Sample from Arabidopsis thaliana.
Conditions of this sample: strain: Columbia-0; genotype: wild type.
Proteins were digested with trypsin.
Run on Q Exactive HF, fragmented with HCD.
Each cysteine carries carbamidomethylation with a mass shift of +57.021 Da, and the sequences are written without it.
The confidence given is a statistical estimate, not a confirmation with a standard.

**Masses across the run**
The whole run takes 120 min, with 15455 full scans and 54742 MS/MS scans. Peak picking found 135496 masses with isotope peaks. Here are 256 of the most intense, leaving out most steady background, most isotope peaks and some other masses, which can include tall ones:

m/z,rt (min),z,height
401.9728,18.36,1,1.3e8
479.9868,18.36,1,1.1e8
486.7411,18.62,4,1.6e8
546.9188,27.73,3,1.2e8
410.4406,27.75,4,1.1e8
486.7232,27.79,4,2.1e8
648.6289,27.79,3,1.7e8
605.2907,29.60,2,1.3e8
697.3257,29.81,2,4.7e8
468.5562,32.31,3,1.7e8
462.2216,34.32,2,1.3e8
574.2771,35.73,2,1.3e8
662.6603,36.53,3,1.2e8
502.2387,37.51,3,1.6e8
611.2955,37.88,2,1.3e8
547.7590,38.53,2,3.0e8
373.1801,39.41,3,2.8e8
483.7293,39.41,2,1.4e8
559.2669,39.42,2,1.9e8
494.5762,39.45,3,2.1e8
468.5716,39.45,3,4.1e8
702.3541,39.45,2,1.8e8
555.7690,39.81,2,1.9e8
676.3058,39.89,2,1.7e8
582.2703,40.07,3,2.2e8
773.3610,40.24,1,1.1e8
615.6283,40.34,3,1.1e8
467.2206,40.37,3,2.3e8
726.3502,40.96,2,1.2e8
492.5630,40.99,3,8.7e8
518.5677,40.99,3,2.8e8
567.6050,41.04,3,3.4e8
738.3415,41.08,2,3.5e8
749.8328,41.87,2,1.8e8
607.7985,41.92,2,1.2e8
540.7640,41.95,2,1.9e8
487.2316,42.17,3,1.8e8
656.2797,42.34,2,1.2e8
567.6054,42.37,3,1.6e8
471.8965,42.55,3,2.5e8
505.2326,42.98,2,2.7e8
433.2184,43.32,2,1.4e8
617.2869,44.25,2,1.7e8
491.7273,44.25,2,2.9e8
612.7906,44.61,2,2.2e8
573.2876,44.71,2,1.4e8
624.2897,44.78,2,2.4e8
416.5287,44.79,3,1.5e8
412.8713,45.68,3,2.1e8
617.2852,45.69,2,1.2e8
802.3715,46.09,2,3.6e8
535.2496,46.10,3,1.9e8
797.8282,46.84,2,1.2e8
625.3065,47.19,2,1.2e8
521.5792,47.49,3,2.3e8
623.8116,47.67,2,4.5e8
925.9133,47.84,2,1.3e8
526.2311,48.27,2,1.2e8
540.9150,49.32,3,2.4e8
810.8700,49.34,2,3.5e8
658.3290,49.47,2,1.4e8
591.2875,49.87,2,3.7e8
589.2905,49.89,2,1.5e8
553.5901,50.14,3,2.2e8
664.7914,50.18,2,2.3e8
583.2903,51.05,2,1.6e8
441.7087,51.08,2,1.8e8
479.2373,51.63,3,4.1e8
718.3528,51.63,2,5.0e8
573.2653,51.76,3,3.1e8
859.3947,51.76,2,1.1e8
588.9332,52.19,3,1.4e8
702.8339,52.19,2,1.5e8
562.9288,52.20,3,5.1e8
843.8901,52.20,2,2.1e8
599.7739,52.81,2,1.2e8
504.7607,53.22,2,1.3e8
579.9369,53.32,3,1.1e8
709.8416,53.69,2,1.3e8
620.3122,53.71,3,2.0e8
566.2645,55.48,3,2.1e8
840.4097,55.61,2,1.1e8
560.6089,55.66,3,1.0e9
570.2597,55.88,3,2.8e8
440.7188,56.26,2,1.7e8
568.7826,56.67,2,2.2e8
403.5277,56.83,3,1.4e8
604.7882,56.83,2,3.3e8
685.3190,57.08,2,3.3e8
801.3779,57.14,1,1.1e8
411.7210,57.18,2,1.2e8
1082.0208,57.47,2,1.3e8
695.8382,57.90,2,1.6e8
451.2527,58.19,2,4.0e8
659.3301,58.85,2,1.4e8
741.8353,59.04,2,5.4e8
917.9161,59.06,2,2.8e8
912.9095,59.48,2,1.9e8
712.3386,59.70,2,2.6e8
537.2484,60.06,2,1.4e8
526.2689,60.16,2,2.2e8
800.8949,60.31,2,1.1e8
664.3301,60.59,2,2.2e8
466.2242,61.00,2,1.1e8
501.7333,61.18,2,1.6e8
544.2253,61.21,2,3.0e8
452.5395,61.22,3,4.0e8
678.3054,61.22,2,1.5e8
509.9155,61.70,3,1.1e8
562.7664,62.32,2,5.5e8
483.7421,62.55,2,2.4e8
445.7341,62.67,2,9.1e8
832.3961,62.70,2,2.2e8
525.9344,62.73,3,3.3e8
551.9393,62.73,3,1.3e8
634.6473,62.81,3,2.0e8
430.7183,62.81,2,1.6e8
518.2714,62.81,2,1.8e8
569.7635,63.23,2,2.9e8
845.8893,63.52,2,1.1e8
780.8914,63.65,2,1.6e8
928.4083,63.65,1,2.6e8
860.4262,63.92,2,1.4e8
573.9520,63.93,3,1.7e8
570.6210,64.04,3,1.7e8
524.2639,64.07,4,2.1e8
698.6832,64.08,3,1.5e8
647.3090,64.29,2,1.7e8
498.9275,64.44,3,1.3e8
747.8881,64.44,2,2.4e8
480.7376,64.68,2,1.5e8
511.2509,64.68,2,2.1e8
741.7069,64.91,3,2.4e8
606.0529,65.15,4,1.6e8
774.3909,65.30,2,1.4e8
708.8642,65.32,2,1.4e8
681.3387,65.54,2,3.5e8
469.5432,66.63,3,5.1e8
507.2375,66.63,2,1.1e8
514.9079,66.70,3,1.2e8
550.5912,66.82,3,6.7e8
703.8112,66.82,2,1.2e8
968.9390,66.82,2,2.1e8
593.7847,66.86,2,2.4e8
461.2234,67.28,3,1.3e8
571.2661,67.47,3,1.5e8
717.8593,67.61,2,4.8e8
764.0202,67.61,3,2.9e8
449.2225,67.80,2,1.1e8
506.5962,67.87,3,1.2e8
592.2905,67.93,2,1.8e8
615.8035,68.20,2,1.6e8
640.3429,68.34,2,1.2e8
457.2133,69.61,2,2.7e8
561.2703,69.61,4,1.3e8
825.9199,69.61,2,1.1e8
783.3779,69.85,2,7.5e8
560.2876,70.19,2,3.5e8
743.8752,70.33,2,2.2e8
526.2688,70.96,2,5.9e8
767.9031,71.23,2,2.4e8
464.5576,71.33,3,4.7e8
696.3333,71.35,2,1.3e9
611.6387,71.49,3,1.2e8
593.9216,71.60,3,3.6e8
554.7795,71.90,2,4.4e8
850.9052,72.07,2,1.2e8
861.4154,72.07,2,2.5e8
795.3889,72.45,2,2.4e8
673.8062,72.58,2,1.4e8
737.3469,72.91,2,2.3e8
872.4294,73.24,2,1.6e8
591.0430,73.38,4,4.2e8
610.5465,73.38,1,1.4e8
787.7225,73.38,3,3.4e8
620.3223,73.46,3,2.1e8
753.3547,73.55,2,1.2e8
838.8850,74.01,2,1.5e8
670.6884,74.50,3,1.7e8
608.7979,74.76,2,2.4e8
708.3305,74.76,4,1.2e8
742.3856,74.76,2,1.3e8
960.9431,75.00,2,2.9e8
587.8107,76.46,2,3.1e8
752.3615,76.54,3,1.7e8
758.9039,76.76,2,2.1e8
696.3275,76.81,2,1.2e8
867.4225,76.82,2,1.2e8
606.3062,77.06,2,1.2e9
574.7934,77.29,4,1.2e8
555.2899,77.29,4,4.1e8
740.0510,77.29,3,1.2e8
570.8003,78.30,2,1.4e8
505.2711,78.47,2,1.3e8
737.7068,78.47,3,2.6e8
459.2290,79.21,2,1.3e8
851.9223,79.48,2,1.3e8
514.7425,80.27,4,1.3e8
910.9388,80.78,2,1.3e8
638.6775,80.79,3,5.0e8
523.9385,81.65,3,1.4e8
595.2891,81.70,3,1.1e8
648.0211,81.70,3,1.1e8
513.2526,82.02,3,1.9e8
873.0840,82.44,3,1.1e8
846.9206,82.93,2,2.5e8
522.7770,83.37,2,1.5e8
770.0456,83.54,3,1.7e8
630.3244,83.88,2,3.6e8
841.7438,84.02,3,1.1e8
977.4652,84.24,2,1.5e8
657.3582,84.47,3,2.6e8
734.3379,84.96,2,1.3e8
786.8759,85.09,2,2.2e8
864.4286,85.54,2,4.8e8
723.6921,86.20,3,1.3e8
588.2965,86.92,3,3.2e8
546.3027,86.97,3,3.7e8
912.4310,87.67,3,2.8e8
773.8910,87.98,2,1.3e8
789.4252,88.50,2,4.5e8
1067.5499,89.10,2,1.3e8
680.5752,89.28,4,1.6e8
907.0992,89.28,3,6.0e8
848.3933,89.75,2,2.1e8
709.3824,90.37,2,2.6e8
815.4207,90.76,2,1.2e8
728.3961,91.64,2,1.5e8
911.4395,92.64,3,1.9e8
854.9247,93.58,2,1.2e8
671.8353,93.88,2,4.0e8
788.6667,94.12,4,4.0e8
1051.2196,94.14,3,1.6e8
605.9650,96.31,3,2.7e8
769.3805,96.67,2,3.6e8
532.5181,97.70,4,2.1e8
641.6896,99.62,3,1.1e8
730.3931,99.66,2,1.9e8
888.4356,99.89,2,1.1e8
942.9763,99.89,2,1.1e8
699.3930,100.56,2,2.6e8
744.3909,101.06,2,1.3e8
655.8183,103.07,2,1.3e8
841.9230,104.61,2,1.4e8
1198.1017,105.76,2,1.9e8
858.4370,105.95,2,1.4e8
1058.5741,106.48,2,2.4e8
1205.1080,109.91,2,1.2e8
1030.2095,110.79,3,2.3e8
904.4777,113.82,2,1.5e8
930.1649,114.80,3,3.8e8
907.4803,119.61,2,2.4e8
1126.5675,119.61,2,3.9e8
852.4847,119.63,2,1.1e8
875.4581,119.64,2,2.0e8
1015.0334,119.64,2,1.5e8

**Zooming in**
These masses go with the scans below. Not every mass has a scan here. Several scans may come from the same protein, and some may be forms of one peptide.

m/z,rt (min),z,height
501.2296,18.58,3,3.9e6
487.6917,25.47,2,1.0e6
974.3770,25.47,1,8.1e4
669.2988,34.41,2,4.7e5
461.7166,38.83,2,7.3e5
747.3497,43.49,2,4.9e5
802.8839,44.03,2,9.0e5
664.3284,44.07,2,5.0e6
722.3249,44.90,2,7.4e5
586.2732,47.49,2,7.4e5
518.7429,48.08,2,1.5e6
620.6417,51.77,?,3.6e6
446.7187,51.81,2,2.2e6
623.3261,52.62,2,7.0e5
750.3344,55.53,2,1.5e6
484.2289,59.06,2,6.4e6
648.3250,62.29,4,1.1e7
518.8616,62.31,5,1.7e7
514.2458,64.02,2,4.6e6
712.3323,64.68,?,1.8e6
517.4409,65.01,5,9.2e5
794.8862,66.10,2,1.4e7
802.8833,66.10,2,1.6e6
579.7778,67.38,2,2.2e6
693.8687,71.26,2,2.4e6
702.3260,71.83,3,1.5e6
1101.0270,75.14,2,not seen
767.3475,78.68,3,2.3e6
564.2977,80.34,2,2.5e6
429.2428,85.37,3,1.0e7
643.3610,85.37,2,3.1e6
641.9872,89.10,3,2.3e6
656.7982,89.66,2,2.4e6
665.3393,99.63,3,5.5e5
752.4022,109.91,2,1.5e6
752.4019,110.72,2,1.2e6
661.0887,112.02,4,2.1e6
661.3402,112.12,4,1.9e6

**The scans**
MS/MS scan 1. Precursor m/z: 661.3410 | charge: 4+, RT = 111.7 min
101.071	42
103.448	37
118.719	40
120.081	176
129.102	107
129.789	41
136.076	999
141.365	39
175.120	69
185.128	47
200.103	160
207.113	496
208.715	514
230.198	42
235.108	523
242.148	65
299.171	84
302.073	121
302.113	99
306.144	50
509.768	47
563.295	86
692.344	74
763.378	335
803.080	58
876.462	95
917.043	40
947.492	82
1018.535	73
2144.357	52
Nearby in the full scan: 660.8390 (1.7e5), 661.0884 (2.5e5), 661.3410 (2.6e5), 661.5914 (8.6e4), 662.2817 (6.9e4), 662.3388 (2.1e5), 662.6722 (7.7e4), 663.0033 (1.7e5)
ID: YAAQVLQEKYEEAVAALAEMEKR picked at isotope +2
Reliability: good, 90%
Next best: nothing close
Ions assigned: 175.120 = y1; 563.295 = y4; 692.344 = y5; 763.378 = y6; 876.462 = y7; 947.492 = y8; 1018.535 = y9; 509.768 = y9++; 235.108 = b2; 306.144 = b3; 207.113 = a2; 185.128 = int(AL); 200.103 = int(AQ); 299.171 = int(AQV); 101.071 = Q immonium; 136.076 = Y immonium

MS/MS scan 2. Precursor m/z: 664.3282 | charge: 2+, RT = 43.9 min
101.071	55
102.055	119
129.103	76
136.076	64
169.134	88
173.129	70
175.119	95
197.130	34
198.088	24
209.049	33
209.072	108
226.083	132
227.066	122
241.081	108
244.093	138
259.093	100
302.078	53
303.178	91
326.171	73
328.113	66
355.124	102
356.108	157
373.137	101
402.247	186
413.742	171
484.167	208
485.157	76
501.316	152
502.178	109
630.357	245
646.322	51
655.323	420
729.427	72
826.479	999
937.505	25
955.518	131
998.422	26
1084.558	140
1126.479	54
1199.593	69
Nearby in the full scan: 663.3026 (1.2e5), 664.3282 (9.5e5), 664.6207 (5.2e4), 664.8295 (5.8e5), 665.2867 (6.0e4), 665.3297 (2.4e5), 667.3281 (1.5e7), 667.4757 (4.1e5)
ID: QDEEPVEVVQR
Reliability: firm, 99%
Next best: nothing close
Ions assigned: 175.119 = y1; 303.178 = y2; 402.247 = y3; 501.316 = y4; 630.357 = y5; 729.427 = y6; 826.479 = y7; 413.742 = y7++; 955.518 = y8; 1084.558 = y9; 1199.593 = y10; 244.093 = b2; 373.137 = b3; 502.178 = b4; 937.505 = y8-H2O; 226.083 = b2-H2O; 227.066 = b2-NH3; 355.124 = b3-H2O; 356.108 = b3-NH3; 484.167 = b4-H2O; 485.157 = b4-NH3; 101.071 = a1; 655.323 = prec-H2O++; 169.134 = int(PV-CO); 197.130 = int(PV); 241.081 = int(EE-H2O); 259.093 = int(EE); 326.171 = int(EPV); 102.055 = E immonium

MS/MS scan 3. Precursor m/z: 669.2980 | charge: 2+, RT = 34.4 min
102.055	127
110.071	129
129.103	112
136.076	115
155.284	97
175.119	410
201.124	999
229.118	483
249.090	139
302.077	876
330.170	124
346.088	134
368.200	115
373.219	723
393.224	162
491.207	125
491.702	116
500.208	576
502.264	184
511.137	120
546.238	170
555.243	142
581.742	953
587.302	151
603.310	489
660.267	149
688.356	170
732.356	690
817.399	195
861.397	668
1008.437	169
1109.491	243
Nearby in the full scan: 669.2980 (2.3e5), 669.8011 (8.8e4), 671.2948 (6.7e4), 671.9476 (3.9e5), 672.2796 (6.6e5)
ID: DITM[Oxidation]EETEPTR
Reliability: firm, 99%
Next best: nothing close
Ions assigned: 175.119 = y1; 373.219 = y3; 502.264 = y4; 603.310 = y5; 732.356 = y6; 861.397 = y7; 1008.437 = y8; 1109.491 = y9; 555.243 = y9++; 229.118 = b2; 330.170 = b3; 546.238 = y9-H2O++; 201.124 = a2; 249.090 = int(TM[Oxidation]); 102.055 = E immonium

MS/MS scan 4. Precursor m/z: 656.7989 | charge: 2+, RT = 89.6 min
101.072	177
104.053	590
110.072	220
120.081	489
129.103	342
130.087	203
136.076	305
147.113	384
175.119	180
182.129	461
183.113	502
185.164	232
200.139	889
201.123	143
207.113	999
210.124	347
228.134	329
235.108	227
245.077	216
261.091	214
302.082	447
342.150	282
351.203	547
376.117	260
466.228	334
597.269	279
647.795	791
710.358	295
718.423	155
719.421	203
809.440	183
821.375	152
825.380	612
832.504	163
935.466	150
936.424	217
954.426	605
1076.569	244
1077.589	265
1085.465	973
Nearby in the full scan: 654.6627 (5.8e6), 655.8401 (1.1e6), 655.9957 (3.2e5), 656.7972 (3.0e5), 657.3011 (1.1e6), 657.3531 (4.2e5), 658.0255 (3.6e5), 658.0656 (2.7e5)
ID: QVMEDLMDGFK
Reliability: firm, 99%
Next best: nothing close
Ions assigned: 147.113 = y1; 351.203 = y3; 466.228 = y4; 597.269 = y5; 710.358 = y6; 825.380 = y7; 954.426 = y8; 1085.465 = y9; 228.134 = b2; 129.103 = y1-H2O; 130.087 = y1-NH3; 936.424 = y8-H2O; 210.124 = b2-H2O; 342.150 = b3-NH3; 101.072 = a1; 200.139 = a2; 647.795 = prec-H2O++; 245.077 = int(ED); 261.091 = int(ME); 376.117 = int(MED); 104.053 = M immonium; 120.081 = F immonium

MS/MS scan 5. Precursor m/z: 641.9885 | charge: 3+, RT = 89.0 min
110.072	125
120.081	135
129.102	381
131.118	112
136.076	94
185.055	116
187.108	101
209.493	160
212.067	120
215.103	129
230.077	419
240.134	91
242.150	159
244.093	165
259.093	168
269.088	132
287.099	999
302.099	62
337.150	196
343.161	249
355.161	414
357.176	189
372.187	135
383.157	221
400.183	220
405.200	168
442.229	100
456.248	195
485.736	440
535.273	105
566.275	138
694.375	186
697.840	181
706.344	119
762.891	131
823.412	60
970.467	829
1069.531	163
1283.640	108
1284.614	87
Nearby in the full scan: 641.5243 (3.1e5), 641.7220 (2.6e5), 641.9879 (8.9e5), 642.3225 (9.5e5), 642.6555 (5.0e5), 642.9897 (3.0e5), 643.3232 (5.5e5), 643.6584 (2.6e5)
ID: DNGLLQDVVPSHMLKEE
Reliability: firm, 99%
Next best: nothing close
Ions assigned: 405.200 = y3; 970.467 = y8; 485.736 = y8++; 1069.531 = y9; 535.273 = y9++; 1283.640 = y11; 706.344 = y12++; 762.891 = y13++; 230.077 = b2; 287.099 = b3; 400.183 = b4; 259.093 = y2-H2O; 697.840 = y12-NH3++; 212.067 = b2-H2O; 269.088 = b3-H2O; 383.157 = b4-NH3; 372.187 = a4; 187.108 = int(DV-CO); 215.103 = int(DV); 242.150 = int(LQ); 244.093 = int(QD); 343.161 = int(QDV); 357.176 = int(LQD); 442.229 = int(QDVV); 456.248 = int(LQDV); 566.275 = int(PSHML); 694.375 = int(PSHMLK); 110.072 = H immonium

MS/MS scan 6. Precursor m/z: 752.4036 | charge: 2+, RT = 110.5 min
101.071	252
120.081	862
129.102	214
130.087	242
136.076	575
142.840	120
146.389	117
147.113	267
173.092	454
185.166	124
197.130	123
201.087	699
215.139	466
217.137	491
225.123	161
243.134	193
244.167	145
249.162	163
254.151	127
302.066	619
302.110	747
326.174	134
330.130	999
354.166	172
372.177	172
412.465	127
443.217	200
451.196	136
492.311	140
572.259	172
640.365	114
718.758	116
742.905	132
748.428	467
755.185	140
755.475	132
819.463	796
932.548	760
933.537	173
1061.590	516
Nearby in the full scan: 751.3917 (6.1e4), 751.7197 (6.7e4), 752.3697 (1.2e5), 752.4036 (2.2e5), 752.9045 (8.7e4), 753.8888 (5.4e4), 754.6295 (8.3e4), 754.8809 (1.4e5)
ID: AEELEIALM[Oxidation]EIVK
Reliability: firm, 99%
Next best: nothing close
Ions assigned: 147.113 = y1; 748.428 = y6; 819.463 = y7; 932.548 = y8; 1061.590 = y9; 201.087 = b2; 330.130 = b3; 443.217 = b4; 572.259 = b5; 129.102 = y1-H2O; 130.087 = y1-NH3; 173.092 = a2; 215.139 = int(EL-CO); 225.123 = int(EL-H2O); 243.134 = int(EL); 354.166 = int(EEL-H2O); 372.177 = int(EEL)

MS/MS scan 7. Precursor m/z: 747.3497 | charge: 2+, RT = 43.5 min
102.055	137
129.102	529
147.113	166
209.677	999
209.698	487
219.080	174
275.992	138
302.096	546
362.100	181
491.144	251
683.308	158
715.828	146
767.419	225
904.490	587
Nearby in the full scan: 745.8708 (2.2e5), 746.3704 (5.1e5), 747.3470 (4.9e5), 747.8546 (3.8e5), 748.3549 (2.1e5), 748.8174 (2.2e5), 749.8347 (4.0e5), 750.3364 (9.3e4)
ID: DMDEVHYEISKK
Reliability: good, 90%
Next best: nothing close
Ions assigned: 147.113 = y1; 767.419 = y6; 904.490 = y7; 362.100 = b3; 491.144 = b4; 129.102 = y1-H2O; 219.080 = a2; 102.055 = E immonium

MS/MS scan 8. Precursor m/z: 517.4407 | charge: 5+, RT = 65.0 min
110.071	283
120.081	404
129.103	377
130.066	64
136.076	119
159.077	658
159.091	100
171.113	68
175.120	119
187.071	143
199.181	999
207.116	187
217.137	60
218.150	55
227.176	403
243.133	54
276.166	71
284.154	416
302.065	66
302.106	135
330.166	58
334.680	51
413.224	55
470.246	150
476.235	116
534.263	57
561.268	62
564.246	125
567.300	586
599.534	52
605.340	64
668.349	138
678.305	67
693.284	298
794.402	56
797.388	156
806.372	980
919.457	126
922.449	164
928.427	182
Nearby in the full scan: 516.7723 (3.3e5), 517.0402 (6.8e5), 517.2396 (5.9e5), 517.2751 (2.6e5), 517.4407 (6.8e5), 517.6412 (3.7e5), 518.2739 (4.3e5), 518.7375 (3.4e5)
ID: DADKWM[Oxidation]FAGHEVHIMETPGHTR picked at isotope +2
Reliability: fair, 70%
Next best: DADKW[Oxidation]MFAGHEVHIMETPGHTR picked at isotope +2 (speculative, 15%); other (speculative, 15%)
The site of the modification is ambiguous.
Ions assigned (best match): 175.120 = y1; 276.166 = y2; 413.224 = y3; 207.116 = y3++; 470.246 = y4; 567.300 = y5; 284.154 = y5++; 668.349 = y6; 334.680 = y6++; 797.388 = y7; 928.427 = y8; 534.263 = y14+++; 187.071 = b2; 159.077 = a2; 110.071 = H immonium; 120.081 = F immonium; 159.091 = W immonium

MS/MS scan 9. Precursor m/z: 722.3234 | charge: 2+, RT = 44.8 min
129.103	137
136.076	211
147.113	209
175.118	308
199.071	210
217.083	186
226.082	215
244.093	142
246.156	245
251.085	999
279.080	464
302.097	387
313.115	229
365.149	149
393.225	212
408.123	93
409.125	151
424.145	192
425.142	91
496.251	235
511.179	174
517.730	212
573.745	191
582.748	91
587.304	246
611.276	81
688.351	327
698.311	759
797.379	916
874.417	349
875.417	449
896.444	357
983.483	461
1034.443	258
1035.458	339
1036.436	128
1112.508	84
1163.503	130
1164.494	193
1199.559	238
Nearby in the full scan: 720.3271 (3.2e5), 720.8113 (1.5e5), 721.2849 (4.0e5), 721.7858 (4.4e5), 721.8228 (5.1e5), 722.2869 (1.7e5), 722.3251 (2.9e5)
ID: ENSESVVSDYSAR picked at isotope +1
Reliability: firm, 99%
Next best: nothing close
Ions assigned: 175.118 = y1; 246.156 = y2; 496.251 = y4; 611.276 = y5; 698.311 = y6; 797.379 = y7; 896.444 = y8; 983.483 = y9; 1112.508 = y10; 1199.559 = y11; 244.093 = b2; 226.082 = b2-H2O; 313.115 = b3-H2O; 199.071 = int(SE-H2O); 217.083 = int(SE); 136.076 = Y immonium

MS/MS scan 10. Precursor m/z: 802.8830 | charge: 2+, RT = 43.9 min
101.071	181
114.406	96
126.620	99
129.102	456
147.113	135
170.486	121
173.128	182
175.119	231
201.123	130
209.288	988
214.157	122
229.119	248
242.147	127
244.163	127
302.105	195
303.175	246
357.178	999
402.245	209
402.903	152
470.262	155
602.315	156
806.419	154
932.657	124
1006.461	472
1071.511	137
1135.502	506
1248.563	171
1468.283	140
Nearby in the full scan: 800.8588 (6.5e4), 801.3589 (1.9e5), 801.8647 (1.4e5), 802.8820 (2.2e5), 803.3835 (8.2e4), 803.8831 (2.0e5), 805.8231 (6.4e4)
ID: VEQLEQEM[Oxidation]AEVQR
Reliability: firm, 99%
Next best: nothing close
Ions assigned: 175.119 = y1; 303.175 = y2; 402.245 = y3; 602.315 = y5; 1006.461 = y8; 1135.502 = y9; 229.119 = b2; 357.178 = b3; 470.262 = b4; 1071.511 = y9-CH4SO; 201.123 = a2; 214.157 = int(QL-CO); 242.147 = int(QL); 101.071 = Q immonium

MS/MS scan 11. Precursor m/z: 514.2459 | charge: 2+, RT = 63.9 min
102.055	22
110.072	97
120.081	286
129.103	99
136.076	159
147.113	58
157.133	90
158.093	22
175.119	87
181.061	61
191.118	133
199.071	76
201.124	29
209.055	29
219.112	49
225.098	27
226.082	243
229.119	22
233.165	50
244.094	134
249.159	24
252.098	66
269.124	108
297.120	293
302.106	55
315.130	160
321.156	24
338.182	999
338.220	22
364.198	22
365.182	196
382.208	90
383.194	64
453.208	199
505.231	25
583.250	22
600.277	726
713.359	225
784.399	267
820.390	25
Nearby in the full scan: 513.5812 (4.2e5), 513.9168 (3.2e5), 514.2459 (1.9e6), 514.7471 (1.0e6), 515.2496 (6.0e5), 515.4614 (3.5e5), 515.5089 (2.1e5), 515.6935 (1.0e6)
ID: ENAIFDYR
Reliability: firm, 99%
Next best: nothing close
Ions assigned: 175.119 = y1; 338.182 = y2; 453.208 = y3; 600.277 = y4; 713.359 = y5; 784.399 = y6; 244.094 = b2; 315.130 = b3; 158.093 = y1-NH3; 321.156 = y2-NH3; 583.250 = y4-NH3; 226.082 = b2-H2O; 297.120 = b3-H2O; 102.055 = a1; 120.081 = F immonium; 136.076 = Y immonium

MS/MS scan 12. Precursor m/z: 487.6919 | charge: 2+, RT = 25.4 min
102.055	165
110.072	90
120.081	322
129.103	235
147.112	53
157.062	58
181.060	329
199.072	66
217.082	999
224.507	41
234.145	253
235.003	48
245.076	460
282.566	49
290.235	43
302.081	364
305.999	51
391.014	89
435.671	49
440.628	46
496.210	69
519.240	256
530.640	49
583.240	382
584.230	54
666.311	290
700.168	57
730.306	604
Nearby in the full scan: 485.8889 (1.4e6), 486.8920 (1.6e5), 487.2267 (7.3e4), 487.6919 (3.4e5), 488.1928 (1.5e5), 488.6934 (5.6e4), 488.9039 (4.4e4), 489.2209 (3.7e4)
ID: DEFSM[Oxidation]DSK
Reliability: firm, 99%
Next best: nothing close
Ions assigned: 147.112 = y1; 234.145 = y2; 496.210 = y4; 583.240 = y5; 730.306 = y6; 245.076 = b2; 129.103 = y1-H2O; 519.240 = y5-CH4SO; 666.311 = y6-CH4SO; 217.082 = a2; 102.055 = E immonium; 120.081 = F immonium

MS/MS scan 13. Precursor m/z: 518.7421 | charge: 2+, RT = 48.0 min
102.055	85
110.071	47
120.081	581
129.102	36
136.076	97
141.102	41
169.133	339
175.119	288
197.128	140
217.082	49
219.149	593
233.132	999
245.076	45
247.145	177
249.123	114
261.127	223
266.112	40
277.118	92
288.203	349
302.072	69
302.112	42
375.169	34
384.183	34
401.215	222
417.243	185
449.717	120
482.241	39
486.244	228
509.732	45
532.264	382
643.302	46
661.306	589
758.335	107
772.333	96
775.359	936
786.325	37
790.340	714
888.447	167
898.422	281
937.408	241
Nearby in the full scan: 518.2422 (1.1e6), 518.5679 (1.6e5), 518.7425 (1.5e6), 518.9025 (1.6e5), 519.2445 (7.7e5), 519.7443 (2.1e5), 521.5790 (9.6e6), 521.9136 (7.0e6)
ID: VFEEMPER
Reliability: firm, 99%
Next best: nothing close
Ions assigned: 175.119 = y1; 401.215 = y3; 790.340 = y6; 937.408 = y7; 247.145 = b2; 772.333 = y6-H2O; 219.149 = a2; 509.732 = prec-H2O++; 249.123 = int(FE-CO); 277.118 = int(FE); 102.055 = E immonium; 120.081 = F immonium

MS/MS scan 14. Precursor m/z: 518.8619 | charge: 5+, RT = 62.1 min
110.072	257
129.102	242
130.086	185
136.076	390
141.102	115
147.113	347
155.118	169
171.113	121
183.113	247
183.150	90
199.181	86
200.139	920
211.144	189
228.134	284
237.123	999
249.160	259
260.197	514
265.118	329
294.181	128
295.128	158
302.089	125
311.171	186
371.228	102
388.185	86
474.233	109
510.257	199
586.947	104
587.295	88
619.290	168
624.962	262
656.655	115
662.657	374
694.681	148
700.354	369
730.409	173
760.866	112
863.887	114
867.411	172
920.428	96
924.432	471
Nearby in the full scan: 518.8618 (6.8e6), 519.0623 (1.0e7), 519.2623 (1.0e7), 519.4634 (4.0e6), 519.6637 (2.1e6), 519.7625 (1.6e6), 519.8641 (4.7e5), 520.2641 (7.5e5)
ID: NLTYILNTHHHYDHTGGNLELK
Reliability: good, 90%
Next best: nothing close
Ions assigned: 147.113 = y1; 260.197 = y2; 730.409 = y7; 760.866 = y13++; 586.947 = y15+++; 624.962 = y16+++; 662.657 = y17+++; 700.354 = y18+++; 228.134 = b2; 129.102 = y1-H2O; 130.086 = y1-NH3; 371.228 = y3-H2O; 311.171 = b3-H2O; 474.233 = b4-H2O; 200.139 = a2; 237.123 = int(TY-CO); 265.118 = int(TY); 110.072 = H immonium; 136.076 = Y immonium

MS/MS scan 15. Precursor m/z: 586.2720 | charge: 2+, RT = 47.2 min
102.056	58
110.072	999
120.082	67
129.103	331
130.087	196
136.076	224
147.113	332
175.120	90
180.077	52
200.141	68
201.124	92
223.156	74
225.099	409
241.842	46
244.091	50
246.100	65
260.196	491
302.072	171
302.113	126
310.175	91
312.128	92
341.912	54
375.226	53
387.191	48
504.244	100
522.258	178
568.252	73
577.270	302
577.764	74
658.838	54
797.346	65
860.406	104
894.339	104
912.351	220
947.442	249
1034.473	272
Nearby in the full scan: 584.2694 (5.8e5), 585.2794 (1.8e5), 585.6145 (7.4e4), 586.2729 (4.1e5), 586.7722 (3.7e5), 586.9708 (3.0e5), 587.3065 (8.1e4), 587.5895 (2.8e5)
ID: HSSPWSDDLK
Reliability: firm, 99%
Next best: nothing close
Ions assigned: 147.113 = y1; 260.196 = y2; 375.226 = y3; 860.406 = y7; 947.442 = y8; 1034.473 = y9; 225.099 = b2; 312.128 = b3; 912.351 = b8; 129.103 = y1-H2O; 130.087 = y1-NH3; 894.339 = b8-H2O; 577.270 = prec-H2O++; 577.764 = prec-NH3++; 110.072 = H immonium

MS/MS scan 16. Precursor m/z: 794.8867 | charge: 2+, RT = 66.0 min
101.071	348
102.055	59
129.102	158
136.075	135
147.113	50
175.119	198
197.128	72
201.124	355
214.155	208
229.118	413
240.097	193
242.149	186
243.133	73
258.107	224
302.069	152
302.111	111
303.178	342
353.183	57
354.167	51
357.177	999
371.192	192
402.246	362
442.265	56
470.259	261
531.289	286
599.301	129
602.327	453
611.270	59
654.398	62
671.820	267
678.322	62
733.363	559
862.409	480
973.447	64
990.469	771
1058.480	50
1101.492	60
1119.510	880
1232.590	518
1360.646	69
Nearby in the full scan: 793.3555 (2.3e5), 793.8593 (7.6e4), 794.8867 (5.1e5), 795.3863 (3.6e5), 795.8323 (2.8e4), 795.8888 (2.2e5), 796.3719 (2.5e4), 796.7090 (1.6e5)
Against scan 10, this peptide measures about 15.99 Da lighter. Recurring here: that scan's b2, b3, b4, y1, y2, y3 and y5. Shifted by that mass: that scan's y8 to 990.469, y9 to 1119.510.
ID: VEQLEQEMAEVQR
Reliability: firm, 99%
Next best: nothing close
Ions assigned: 175.119 = y1; 303.178 = y2; 402.246 = y3; 531.289 = y4; 602.327 = y5; 733.363 = y6; 862.409 = y7; 990.469 = y8; 1119.510 = y9; 1232.590 = y10; 1360.646 = y11; 229.118 = b2; 357.177 = b3; 470.259 = b4; 599.301 = b5; 1058.480 = b9; 973.447 = y8-NH3; 1101.492 = y9-H2O; 671.820 = y11-H2O++; 201.124 = a2; 442.265 = a4; 214.155 = int(QL-CO); 240.097 = int(EQ-H2O); 242.149 = int(QL); 243.133 = int(LE); 258.107 = int(EQ); 353.183 = int(EQL-H2O); 371.192 = int(EQL); 101.071 = Q immonium; 102.055 = E immonium

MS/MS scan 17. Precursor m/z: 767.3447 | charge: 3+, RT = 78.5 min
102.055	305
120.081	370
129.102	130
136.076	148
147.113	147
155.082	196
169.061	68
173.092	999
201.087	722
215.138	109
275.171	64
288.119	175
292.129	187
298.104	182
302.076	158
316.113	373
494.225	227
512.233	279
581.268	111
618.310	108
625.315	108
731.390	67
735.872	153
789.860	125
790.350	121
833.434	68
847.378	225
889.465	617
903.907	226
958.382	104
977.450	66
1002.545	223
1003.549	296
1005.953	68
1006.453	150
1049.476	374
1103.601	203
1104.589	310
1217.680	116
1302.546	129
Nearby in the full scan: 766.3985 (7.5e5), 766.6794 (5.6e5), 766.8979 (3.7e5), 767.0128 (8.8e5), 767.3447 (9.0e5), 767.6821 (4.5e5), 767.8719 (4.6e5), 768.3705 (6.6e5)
ID: AESGFLDLYTDKDTSCNFSK picked at isotope +2
Reliability: good, 90%
Next best: nothing close
Ions assigned: 147.113 = y1; 958.382 = y8; 789.860 = y13++; 847.378 = y14++; 903.907 = y15++; 977.450 = y16++; 1005.953 = y17++; 1049.476 = y18++; 201.087 = b2; 288.119 = b3; 129.102 = y1-H2O; 173.092 = a2; 292.129 = int(SGF); 102.055 = E immonium; 120.081 = F immonium; 136.076 = Y immonium; 1006.453 = y17++ iso1

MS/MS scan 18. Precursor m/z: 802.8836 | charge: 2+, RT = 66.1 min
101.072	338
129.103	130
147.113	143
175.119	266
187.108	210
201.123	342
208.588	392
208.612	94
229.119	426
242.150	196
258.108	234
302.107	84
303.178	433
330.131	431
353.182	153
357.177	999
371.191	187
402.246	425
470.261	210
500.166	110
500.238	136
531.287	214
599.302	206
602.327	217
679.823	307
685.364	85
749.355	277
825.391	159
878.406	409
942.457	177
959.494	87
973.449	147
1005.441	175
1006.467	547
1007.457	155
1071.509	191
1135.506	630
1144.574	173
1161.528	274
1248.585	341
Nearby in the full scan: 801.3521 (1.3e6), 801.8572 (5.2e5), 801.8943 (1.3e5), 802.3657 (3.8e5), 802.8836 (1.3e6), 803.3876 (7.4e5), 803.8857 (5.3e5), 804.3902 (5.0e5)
Same precursor as scan 10, but 22 min later. The peaks in common include scan 10's b3, b4, y1, y2, y3, y5, y8 and y9.
ID: VEQLEQEM[Oxidation]AEVQR
Reliability: firm, 99%
Next best: nothing close
Ions assigned: 175.119 = y1; 303.178 = y2; 402.246 = y3; 531.287 = y4; 602.327 = y5; 749.355 = y6; 878.406 = y7; 1006.467 = y8; 1135.506 = y9; 1248.585 = y10; 229.119 = b2; 357.177 = b3; 470.261 = b4; 599.302 = b5; 685.364 = y6-CH4SO; 1071.509 = y9-CH4SO; 679.823 = y11-H2O++; 201.123 = a2; 242.150 = int(QL); 258.108 = int(EQ); 353.182 = int(EQL-H2O); 371.191 = int(EQL); 500.238 = int(EQLE); 101.072 = Q immonium

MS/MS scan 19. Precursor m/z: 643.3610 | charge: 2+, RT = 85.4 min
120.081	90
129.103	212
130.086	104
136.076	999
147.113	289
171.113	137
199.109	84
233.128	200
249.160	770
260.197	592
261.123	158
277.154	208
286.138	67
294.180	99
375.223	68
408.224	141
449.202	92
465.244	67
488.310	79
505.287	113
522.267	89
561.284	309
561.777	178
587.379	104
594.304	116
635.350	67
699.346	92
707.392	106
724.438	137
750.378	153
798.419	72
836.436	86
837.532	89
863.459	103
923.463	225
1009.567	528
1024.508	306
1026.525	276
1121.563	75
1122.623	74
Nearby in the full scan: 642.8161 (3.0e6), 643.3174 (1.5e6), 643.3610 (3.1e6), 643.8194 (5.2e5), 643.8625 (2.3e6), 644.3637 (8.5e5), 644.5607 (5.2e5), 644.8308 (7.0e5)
ID: YLGDLHVLDLK
Reliability: firm, 99%
Next best: nothing close
Ions assigned: 147.113 = y1; 260.197 = y2; 375.223 = y3; 488.310 = y4; 587.379 = y5; 724.438 = y6; 1009.567 = y9; 505.287 = y9++; 277.154 = b2; 449.202 = b4; 699.346 = b6; 798.419 = b7; 1026.525 = b9; 129.103 = y1-H2O; 130.086 = y1-NH3; 249.160 = a2; 171.113 = int(LG); 286.138 = int(LGD); 465.244 = int(DLHV); 136.076 = Y immonium

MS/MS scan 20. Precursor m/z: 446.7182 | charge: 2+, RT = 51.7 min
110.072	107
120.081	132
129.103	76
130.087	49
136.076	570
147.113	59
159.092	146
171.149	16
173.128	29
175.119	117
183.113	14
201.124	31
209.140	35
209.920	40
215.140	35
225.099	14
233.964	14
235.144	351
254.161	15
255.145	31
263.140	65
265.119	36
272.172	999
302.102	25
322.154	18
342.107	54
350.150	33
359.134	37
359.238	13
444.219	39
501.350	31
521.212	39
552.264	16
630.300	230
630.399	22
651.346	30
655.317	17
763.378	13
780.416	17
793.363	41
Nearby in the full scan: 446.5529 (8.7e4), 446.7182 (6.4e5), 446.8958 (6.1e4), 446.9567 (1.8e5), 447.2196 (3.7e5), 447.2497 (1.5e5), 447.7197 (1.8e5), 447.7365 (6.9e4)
ID: VYWGDPR
Reliability: firm, 99%
Next best: nothing close
Ions assigned: 175.119 = y1; 272.172 = y2; 444.219 = y4; 630.300 = y5; 793.363 = y6; 263.140 = b2; 254.161 = y2-H2O; 255.145 = y2-NH3; 235.144 = a2; 322.154 = int(YW-CO); 350.150 = int(YW); 359.134 = int(WGD); 136.076 = Y immonium; 159.092 = W immonium

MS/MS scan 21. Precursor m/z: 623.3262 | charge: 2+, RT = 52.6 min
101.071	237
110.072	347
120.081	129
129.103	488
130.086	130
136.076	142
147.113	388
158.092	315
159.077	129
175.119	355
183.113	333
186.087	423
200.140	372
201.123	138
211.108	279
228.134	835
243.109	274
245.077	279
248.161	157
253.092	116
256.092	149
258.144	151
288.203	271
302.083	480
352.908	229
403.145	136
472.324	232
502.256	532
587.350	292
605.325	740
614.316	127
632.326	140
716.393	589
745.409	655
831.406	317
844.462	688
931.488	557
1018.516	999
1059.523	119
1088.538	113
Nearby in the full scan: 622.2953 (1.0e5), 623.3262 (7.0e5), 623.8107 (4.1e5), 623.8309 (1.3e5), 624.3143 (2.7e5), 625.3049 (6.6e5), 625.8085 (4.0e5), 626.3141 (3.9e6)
ID: LNSSQEDAILR
Reliability: firm, 99%
Next best: nothing close
Ions assigned: 175.119 = y1; 288.203 = y2; 472.324 = y4; 587.350 = y5; 716.393 = y6; 931.488 = y8; 1018.516 = y9; 228.134 = b2; 158.092 = y1-NH3; 211.108 = b2-NH3; 200.140 = a2; 614.316 = prec-H2O++; 245.077 = int(ED); 101.071 = Q immonium

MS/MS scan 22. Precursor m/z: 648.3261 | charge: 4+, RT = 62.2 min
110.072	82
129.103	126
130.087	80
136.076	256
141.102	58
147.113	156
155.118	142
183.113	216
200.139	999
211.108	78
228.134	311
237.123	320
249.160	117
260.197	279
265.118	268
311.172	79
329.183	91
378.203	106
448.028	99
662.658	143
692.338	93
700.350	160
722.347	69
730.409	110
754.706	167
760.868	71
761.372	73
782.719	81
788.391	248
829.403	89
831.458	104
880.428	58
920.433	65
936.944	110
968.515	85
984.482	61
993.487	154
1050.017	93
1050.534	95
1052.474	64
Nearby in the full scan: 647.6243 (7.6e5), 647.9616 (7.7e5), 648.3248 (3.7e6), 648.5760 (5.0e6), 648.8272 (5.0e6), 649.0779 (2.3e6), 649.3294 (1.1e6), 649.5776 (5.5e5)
The same neutral mass as scan 14, at another charge and at about the same time. The peaks in common include scan 14's b2, y1, y2, y7, y13++, y17+++ and y18+++.
ID: NLTYILNTHHHYDHTGGNLELK
Reliability: firm, 99%
Next best: nothing close
Ions assigned: 147.113 = y1; 260.197 = y2; 730.409 = y7; 831.458 = y8; 968.515 = y9; 692.338 = y12++; 760.868 = y13++; 829.403 = y14++; 936.944 = y16++; 993.487 = y17++; 662.658 = y17+++; 1050.017 = y18++; 700.350 = y18+++; 754.706 = y19+++; 788.391 = y20+++; 228.134 = b2; 329.183 = b3; 880.428 = b14++; 129.103 = y1-H2O; 130.087 = y1-NH3; 984.482 = y17-H2O++; 211.108 = b2-NH3; 311.172 = b3-H2O; 200.139 = a2; 237.123 = int(TY-CO); 265.118 = int(TY); 378.203 = int(LTY); 110.072 = H immonium; 136.076 = Y immonium; 761.372 = y13++ iso1

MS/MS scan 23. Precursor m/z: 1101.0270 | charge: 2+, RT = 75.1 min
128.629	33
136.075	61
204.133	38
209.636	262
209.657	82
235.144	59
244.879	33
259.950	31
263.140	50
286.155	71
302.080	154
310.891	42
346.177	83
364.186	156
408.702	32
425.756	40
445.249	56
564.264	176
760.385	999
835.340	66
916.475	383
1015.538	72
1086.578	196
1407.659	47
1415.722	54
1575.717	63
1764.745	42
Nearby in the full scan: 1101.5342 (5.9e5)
ID: YVTVYCDDVAVGVPVSSGEGK
Reliability: firm, 99%
Next best: nothing close
Ions assigned: 204.133 = y2; 564.264 = y6; 760.385 = y8; 916.475 = y10; 1015.538 = y11; 1086.578 = y12; 1415.722 = y15; 1575.717 = y16; 263.140 = b2; 364.186 = b3; 346.177 = b3-H2O; 445.249 = b4-H2O; 235.144 = a2; 136.075 = Y immonium

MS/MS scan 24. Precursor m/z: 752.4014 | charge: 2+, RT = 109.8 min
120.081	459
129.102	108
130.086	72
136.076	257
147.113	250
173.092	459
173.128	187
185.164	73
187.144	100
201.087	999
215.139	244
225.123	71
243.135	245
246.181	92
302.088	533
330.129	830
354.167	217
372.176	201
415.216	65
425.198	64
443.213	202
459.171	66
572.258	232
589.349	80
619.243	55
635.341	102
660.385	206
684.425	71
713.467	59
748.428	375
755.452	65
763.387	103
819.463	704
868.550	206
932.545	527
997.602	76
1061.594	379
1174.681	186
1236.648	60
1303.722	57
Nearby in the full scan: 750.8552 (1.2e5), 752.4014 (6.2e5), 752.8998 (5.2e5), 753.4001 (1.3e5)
Same precursor as scan 6. Recurring here: that scan's b3, b4, b5, y1, y6, y7, y8 and y9.
ID: AEELEIALM[Oxidation]EIVK
Reliability: firm, 99%
Next best: nothing close
Ions assigned: 147.113 = y1; 246.181 = y2; 635.341 = y5; 748.428 = y6; 819.463 = y7; 932.545 = y8; 1061.594 = y9; 1174.681 = y10; 1303.722 = y11; 201.087 = b2; 330.129 = b3; 443.213 = b4; 572.258 = b5; 129.102 = y1-H2O; 130.086 = y1-NH3; 684.425 = y6-CH4SO; 868.550 = y8-CH4SO; 425.198 = b4-H2O; 173.092 = a2; 415.216 = a4; 215.139 = int(EL-CO); 225.123 = int(EL-H2O); 243.135 = int(EL); 354.167 = int(EEL-H2O); 372.176 = int(EEL)

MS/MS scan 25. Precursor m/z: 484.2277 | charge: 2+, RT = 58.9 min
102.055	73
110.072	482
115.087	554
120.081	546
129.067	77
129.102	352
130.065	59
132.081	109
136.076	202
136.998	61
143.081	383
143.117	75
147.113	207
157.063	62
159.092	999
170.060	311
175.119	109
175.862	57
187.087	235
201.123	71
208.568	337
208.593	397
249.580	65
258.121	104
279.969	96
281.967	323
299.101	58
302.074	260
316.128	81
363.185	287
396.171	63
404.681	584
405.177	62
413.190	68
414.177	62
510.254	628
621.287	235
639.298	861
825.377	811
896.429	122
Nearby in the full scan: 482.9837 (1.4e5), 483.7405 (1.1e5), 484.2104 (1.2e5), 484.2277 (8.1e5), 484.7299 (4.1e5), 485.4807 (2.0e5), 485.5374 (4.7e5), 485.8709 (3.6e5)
ID: AAWEFSEK
Reliability: firm, 99%
Next best: nothing close
Ions assigned: 147.113 = y1; 363.185 = y3; 510.254 = y4; 639.298 = y5; 825.377 = y6; 413.190 = y6++; 143.081 = b2; 129.102 = y1-H2O; 621.287 = y5-H2O; 404.681 = y6-NH3++; 115.087 = a2; 258.121 = int(AW); 316.128 = int(WE); 102.055 = E immonium; 120.081 = F immonium; 159.092 = W immonium

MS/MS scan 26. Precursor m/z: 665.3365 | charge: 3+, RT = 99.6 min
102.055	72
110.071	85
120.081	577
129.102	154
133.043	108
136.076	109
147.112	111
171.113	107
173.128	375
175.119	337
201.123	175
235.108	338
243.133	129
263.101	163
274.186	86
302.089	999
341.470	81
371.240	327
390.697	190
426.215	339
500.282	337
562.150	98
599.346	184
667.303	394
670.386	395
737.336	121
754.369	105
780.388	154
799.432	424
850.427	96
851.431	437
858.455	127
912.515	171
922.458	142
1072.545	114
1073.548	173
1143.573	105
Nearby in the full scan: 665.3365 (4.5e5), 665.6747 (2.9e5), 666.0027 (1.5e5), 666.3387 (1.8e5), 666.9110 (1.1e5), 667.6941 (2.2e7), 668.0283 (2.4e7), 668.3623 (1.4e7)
ID: HTAEEVLAACLEAVEPVR
Reliability: firm, 99%
Next best: nothing close
Ions assigned: 175.119 = y1; 274.186 = y2; 371.240 = y3; 500.282 = y4; 599.346 = y5; 670.386 = y6; 799.432 = y7; 912.515 = y8; 1072.545 = y9; 1143.573 = y10; 667.303 = b6; 780.388 = b7; 390.697 = b7++; 851.431 = b8; 426.215 = b8++; 922.458 = b9; 171.113 = int(AV); 243.133 = int(LE); 102.055 = E immonium; 110.071 = H immonium; 133.043 = C(cam) immonium

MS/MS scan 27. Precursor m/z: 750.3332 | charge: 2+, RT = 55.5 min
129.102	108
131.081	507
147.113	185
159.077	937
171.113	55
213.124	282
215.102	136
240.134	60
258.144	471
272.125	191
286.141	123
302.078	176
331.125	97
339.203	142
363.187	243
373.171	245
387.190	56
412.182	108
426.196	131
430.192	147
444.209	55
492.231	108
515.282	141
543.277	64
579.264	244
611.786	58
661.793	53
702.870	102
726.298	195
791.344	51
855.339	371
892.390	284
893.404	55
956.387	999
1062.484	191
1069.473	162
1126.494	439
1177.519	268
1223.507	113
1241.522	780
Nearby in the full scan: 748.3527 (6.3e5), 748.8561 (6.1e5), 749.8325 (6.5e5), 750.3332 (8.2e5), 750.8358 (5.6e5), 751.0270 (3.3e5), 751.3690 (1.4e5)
ID: none found

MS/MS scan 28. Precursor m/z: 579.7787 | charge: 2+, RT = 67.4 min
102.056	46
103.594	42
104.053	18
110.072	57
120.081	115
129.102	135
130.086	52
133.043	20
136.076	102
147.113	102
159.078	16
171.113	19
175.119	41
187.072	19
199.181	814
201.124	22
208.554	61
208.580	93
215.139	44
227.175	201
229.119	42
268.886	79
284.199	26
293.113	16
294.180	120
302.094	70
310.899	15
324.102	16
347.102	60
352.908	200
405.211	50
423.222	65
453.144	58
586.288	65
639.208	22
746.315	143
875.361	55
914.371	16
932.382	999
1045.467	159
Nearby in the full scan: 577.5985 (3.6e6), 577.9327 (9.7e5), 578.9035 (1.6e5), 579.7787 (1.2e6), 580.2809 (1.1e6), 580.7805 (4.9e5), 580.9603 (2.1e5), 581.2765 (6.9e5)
ID: LLGECYEFK
Reliability: firm, 99%
Next best: nothing close
Ions assigned: 147.113 = y1; 294.180 = y2; 423.222 = y3; 586.288 = y4; 746.315 = y5; 875.361 = y6; 932.382 = y7; 1045.467 = y8; 227.175 = b2; 284.199 = b3; 129.102 = y1-H2O; 130.086 = y1-NH3; 405.211 = y3-H2O; 914.371 = y7-H2O; 199.181 = a2; 159.078 = int(GE-CO); 171.113 = int(LG); 187.072 = int(GE); 293.113 = int(YE); 324.102 = int(CY); 347.102 = int(GEC); 453.144 = int(ECY); 102.056 = E immonium; 120.081 = F immonium; 133.043 = C(cam) immonium; 136.076 = Y immonium

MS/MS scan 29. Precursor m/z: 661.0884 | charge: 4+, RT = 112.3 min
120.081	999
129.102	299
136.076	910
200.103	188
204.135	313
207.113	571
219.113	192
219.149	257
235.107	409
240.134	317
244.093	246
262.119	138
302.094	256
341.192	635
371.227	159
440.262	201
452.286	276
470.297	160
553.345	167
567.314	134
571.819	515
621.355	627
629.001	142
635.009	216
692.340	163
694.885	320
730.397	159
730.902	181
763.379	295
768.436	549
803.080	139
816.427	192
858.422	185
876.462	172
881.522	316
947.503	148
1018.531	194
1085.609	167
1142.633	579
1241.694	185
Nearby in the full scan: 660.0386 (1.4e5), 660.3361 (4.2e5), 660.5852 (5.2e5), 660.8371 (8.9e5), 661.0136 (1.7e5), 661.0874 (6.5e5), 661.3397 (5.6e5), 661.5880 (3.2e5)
ID: YAAQVLQEKYEEAVAALAEMEKR picked at isotope +1
Reliability: good, 85%
Next best: other (speculative, 15%)
Ions assigned: 692.340 = y5; 763.379 = y6; 876.462 = y7; 947.503 = y8; 1018.531 = y9; 235.107 = b2; 207.113 = a2; 136.076 = Y immonium

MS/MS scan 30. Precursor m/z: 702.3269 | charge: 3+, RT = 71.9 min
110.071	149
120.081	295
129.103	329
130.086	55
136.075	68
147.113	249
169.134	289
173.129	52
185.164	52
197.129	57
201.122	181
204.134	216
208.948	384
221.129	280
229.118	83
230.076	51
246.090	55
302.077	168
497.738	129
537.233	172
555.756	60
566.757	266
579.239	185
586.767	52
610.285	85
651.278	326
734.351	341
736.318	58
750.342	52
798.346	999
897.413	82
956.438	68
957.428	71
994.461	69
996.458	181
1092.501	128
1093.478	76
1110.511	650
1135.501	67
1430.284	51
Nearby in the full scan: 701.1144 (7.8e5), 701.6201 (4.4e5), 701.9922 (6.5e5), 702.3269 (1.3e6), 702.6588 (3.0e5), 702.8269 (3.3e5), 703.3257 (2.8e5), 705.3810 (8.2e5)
ID: no reliable match

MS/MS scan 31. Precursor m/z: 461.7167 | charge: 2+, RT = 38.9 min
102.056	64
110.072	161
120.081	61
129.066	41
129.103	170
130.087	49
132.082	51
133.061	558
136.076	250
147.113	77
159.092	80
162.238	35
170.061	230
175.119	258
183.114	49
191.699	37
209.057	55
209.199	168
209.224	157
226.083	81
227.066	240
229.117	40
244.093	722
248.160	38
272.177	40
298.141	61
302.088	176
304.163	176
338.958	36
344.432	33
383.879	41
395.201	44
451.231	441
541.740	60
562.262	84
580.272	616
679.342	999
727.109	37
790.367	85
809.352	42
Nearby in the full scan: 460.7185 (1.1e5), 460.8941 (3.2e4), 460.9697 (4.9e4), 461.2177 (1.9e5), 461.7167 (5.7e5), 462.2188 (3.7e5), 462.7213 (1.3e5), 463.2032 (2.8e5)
ID: DQVEFER
Reliability: firm, 99%
Next best: nothing close
Ions assigned: 175.119 = y1; 304.163 = y2; 451.231 = y3; 580.272 = y4; 679.342 = y5; 244.093 = b2; 562.262 = y4-H2O; 790.367 = y6-NH3; 395.201 = y6-H2O++; 226.083 = b2-H2O; 227.066 = b2-NH3; 229.117 = int(VE); 102.056 = E immonium; 120.081 = F immonium

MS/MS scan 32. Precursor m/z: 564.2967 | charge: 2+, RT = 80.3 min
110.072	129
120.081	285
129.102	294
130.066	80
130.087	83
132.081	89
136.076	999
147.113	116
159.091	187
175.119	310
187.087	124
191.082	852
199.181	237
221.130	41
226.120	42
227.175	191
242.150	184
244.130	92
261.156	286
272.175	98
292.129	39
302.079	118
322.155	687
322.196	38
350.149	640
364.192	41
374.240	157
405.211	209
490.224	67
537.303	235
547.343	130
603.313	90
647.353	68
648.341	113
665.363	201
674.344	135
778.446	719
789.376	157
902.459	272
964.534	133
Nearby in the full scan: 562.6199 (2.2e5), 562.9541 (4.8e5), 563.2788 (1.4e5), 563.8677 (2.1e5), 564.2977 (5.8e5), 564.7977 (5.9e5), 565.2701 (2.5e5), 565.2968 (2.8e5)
ID: YWIQYLNK
Reliability: firm, 99%
Next best: nothing close
Ions assigned: 147.113 = y1; 261.156 = y2; 374.240 = y3; 537.303 = y4; 665.363 = y5; 778.446 = y6; 964.534 = y7; 350.149 = b2; 129.102 = y1-H2O; 130.087 = y1-NH3; 244.130 = y2-NH3; 648.341 = y5-NH3; 322.155 = a2; 242.150 = int(IQ); 292.129 = int(QY); 405.211 = int(IQY); 136.076 = Y immonium; 159.091 = W immonium

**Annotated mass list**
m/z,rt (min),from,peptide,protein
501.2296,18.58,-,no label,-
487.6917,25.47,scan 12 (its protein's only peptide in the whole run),DEFSM[Oxidation]DSK,RABA4B (or a close relative) (rests on one peptide)
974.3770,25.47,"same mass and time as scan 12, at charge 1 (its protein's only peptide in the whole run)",DEFSM[Oxidation]DSK,RABA4B (or a close relative) (rests on one peptide)
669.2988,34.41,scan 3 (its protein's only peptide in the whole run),DITM[Oxidation]EETEPTR,CRY1 (rests on one peptide)
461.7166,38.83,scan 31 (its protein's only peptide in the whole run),DQVEFER,GNTI (rests on one peptide)
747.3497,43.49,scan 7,DMDEVHYEISKK,GCD1
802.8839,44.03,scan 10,VEQLEQEM[Oxidation]AEVQR,Rab-GAP TBC domain-containing protein (A0A178V6P5)
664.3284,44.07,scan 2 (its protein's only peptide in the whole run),QDEEPVEVVQR,ULP1A (rests on one peptide)
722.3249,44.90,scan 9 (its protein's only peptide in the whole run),ENSESVVSDYSAR picked at isotope +1,F1E22.16 (Q9SHX6) (rests on one peptide)
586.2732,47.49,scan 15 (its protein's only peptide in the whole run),HSSPWSDDLK,3-beta hydroxysteroid dehydrogenase/isomerase domain-containing protein (A0A178VWL8) (rests on one peptide)
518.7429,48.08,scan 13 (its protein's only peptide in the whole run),VFEEMPER,PCMP-H27 (or a close relative) (rests on one peptide)
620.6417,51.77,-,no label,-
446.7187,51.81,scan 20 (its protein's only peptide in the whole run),VYWGDPR,HRU1 (rests on one peptide)
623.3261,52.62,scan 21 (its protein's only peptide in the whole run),LNSSQEDAILR,F1E22.16 (Q9SHX6) (rests on one peptide)
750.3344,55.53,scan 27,no label,-
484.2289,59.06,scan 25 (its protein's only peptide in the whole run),AAWEFSEK,NAD-dependent epimerase/dehydratase domain-containing protein (A0A654ERB4) (rests on one peptide)
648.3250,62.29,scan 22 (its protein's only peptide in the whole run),NLTYILNTHHHYDHTGGNLELK,GLX2-4 (or a close relative) (rests on one peptide)
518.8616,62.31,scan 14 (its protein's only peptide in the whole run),NLTYILNTHHHYDHTGGNLELK,GLX2-4 (or a close relative) (rests on one peptide)
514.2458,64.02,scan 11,ENAIFDYR,D-alanine-D-alanine ligase family (A0A1I9LPE3)
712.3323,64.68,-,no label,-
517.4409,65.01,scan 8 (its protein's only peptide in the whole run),DADKWM[Oxidation]FAGHEVHIMETPGHTR picked at isotope +2 (site uncertain),GLX2-4 (rests on one peptide)
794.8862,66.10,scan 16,VEQLEQEMAEVQR,Rab-GAP TBC domain-containing protein (A0A178V6P5)
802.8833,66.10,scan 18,VEQLEQEM[Oxidation]AEVQR,Rab-GAP TBC domain-containing protein (A0A178V6P5)
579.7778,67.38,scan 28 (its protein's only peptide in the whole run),LLGECYEFK,hypothetical protein (A0A178UQ48) (rests on one peptide)
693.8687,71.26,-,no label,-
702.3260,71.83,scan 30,no label,-
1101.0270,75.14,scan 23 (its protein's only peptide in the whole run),YVTVYCDDVAVGVPVSSGEGK,At2g27260/F12K2.16 (Q9XIN3) (rests on one peptide)
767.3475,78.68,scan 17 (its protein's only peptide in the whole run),AESGFLDLYTDKDTSCNFSK picked at isotope +2,DALL4 (rests on one peptide)
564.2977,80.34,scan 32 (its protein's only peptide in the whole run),YWIQYLNK,APD2 (rests on one peptide)
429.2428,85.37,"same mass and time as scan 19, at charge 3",YLGDLHVLDLK,ACBP4 (or a close relative)
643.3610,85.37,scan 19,YLGDLHVLDLK,ACBP4 (or a close relative)
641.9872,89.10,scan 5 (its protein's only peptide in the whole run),DNGLLQDVVPSHMLKEE,WRKY23 (rests on one peptide)
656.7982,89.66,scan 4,QVMEDLMDGFK,D-alanine-D-alanine ligase family (A0A1I9LPE3)
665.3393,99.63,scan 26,HTAEEVLAACLEAVEPVR,D-alanine-D-alanine ligase family (A0A1I9LPE3)
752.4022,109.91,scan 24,AEELEIALM[Oxidation]EIVK,Rab-GAP TBC domain-containing protein (A0A178V6P5)
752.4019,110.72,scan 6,AEELEIALM[Oxidation]EIVK,Rab-GAP TBC domain-containing protein (A0A178V6P5)
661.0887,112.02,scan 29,YAAQVLQEKYEEAVAALAEMEKR picked at isotope +1,Rab-GAP TBC domain-containing protein (A0A178V6P5)
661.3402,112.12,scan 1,YAAQVLQEKYEEAVAALAEMEKR picked at isotope +2,Rab-GAP TBC domain-containing protein (A0A178V6P5)

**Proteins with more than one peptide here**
- Scans 1, 6, 10, 16, 18, 24 and 29: 3 peptides of Rab-GAP TBC domain-containing protein (AXX17_At3g49570, A0A178V6P5). These scans cover residues 626-638, 649-661 and 703-725 of its 827 residues.
- Scans 4, 11 and 26: 3 peptides of D-alanine-D-alanine ligase family (At3g08840, A0A1I9LPE3). These scans cover residues 337-344, 555-572 and 582-592 of its 949 residues.
- Scans 8, 14 and 22: 2 peptides of Probable hydroxyacylglutathione hydrolase 2, chloroplastic (GLX2-4, Q8LDW8). These scans cover residues 121-142 and 168-189 of its 331 residues. 1 of the peptides could also come from a close relative.
- Scans 9 and 21: 2 peptides of F1E22.16 (Q9SHX6). These scans cover residues 248-260 and 267-277 of its 1075 residues.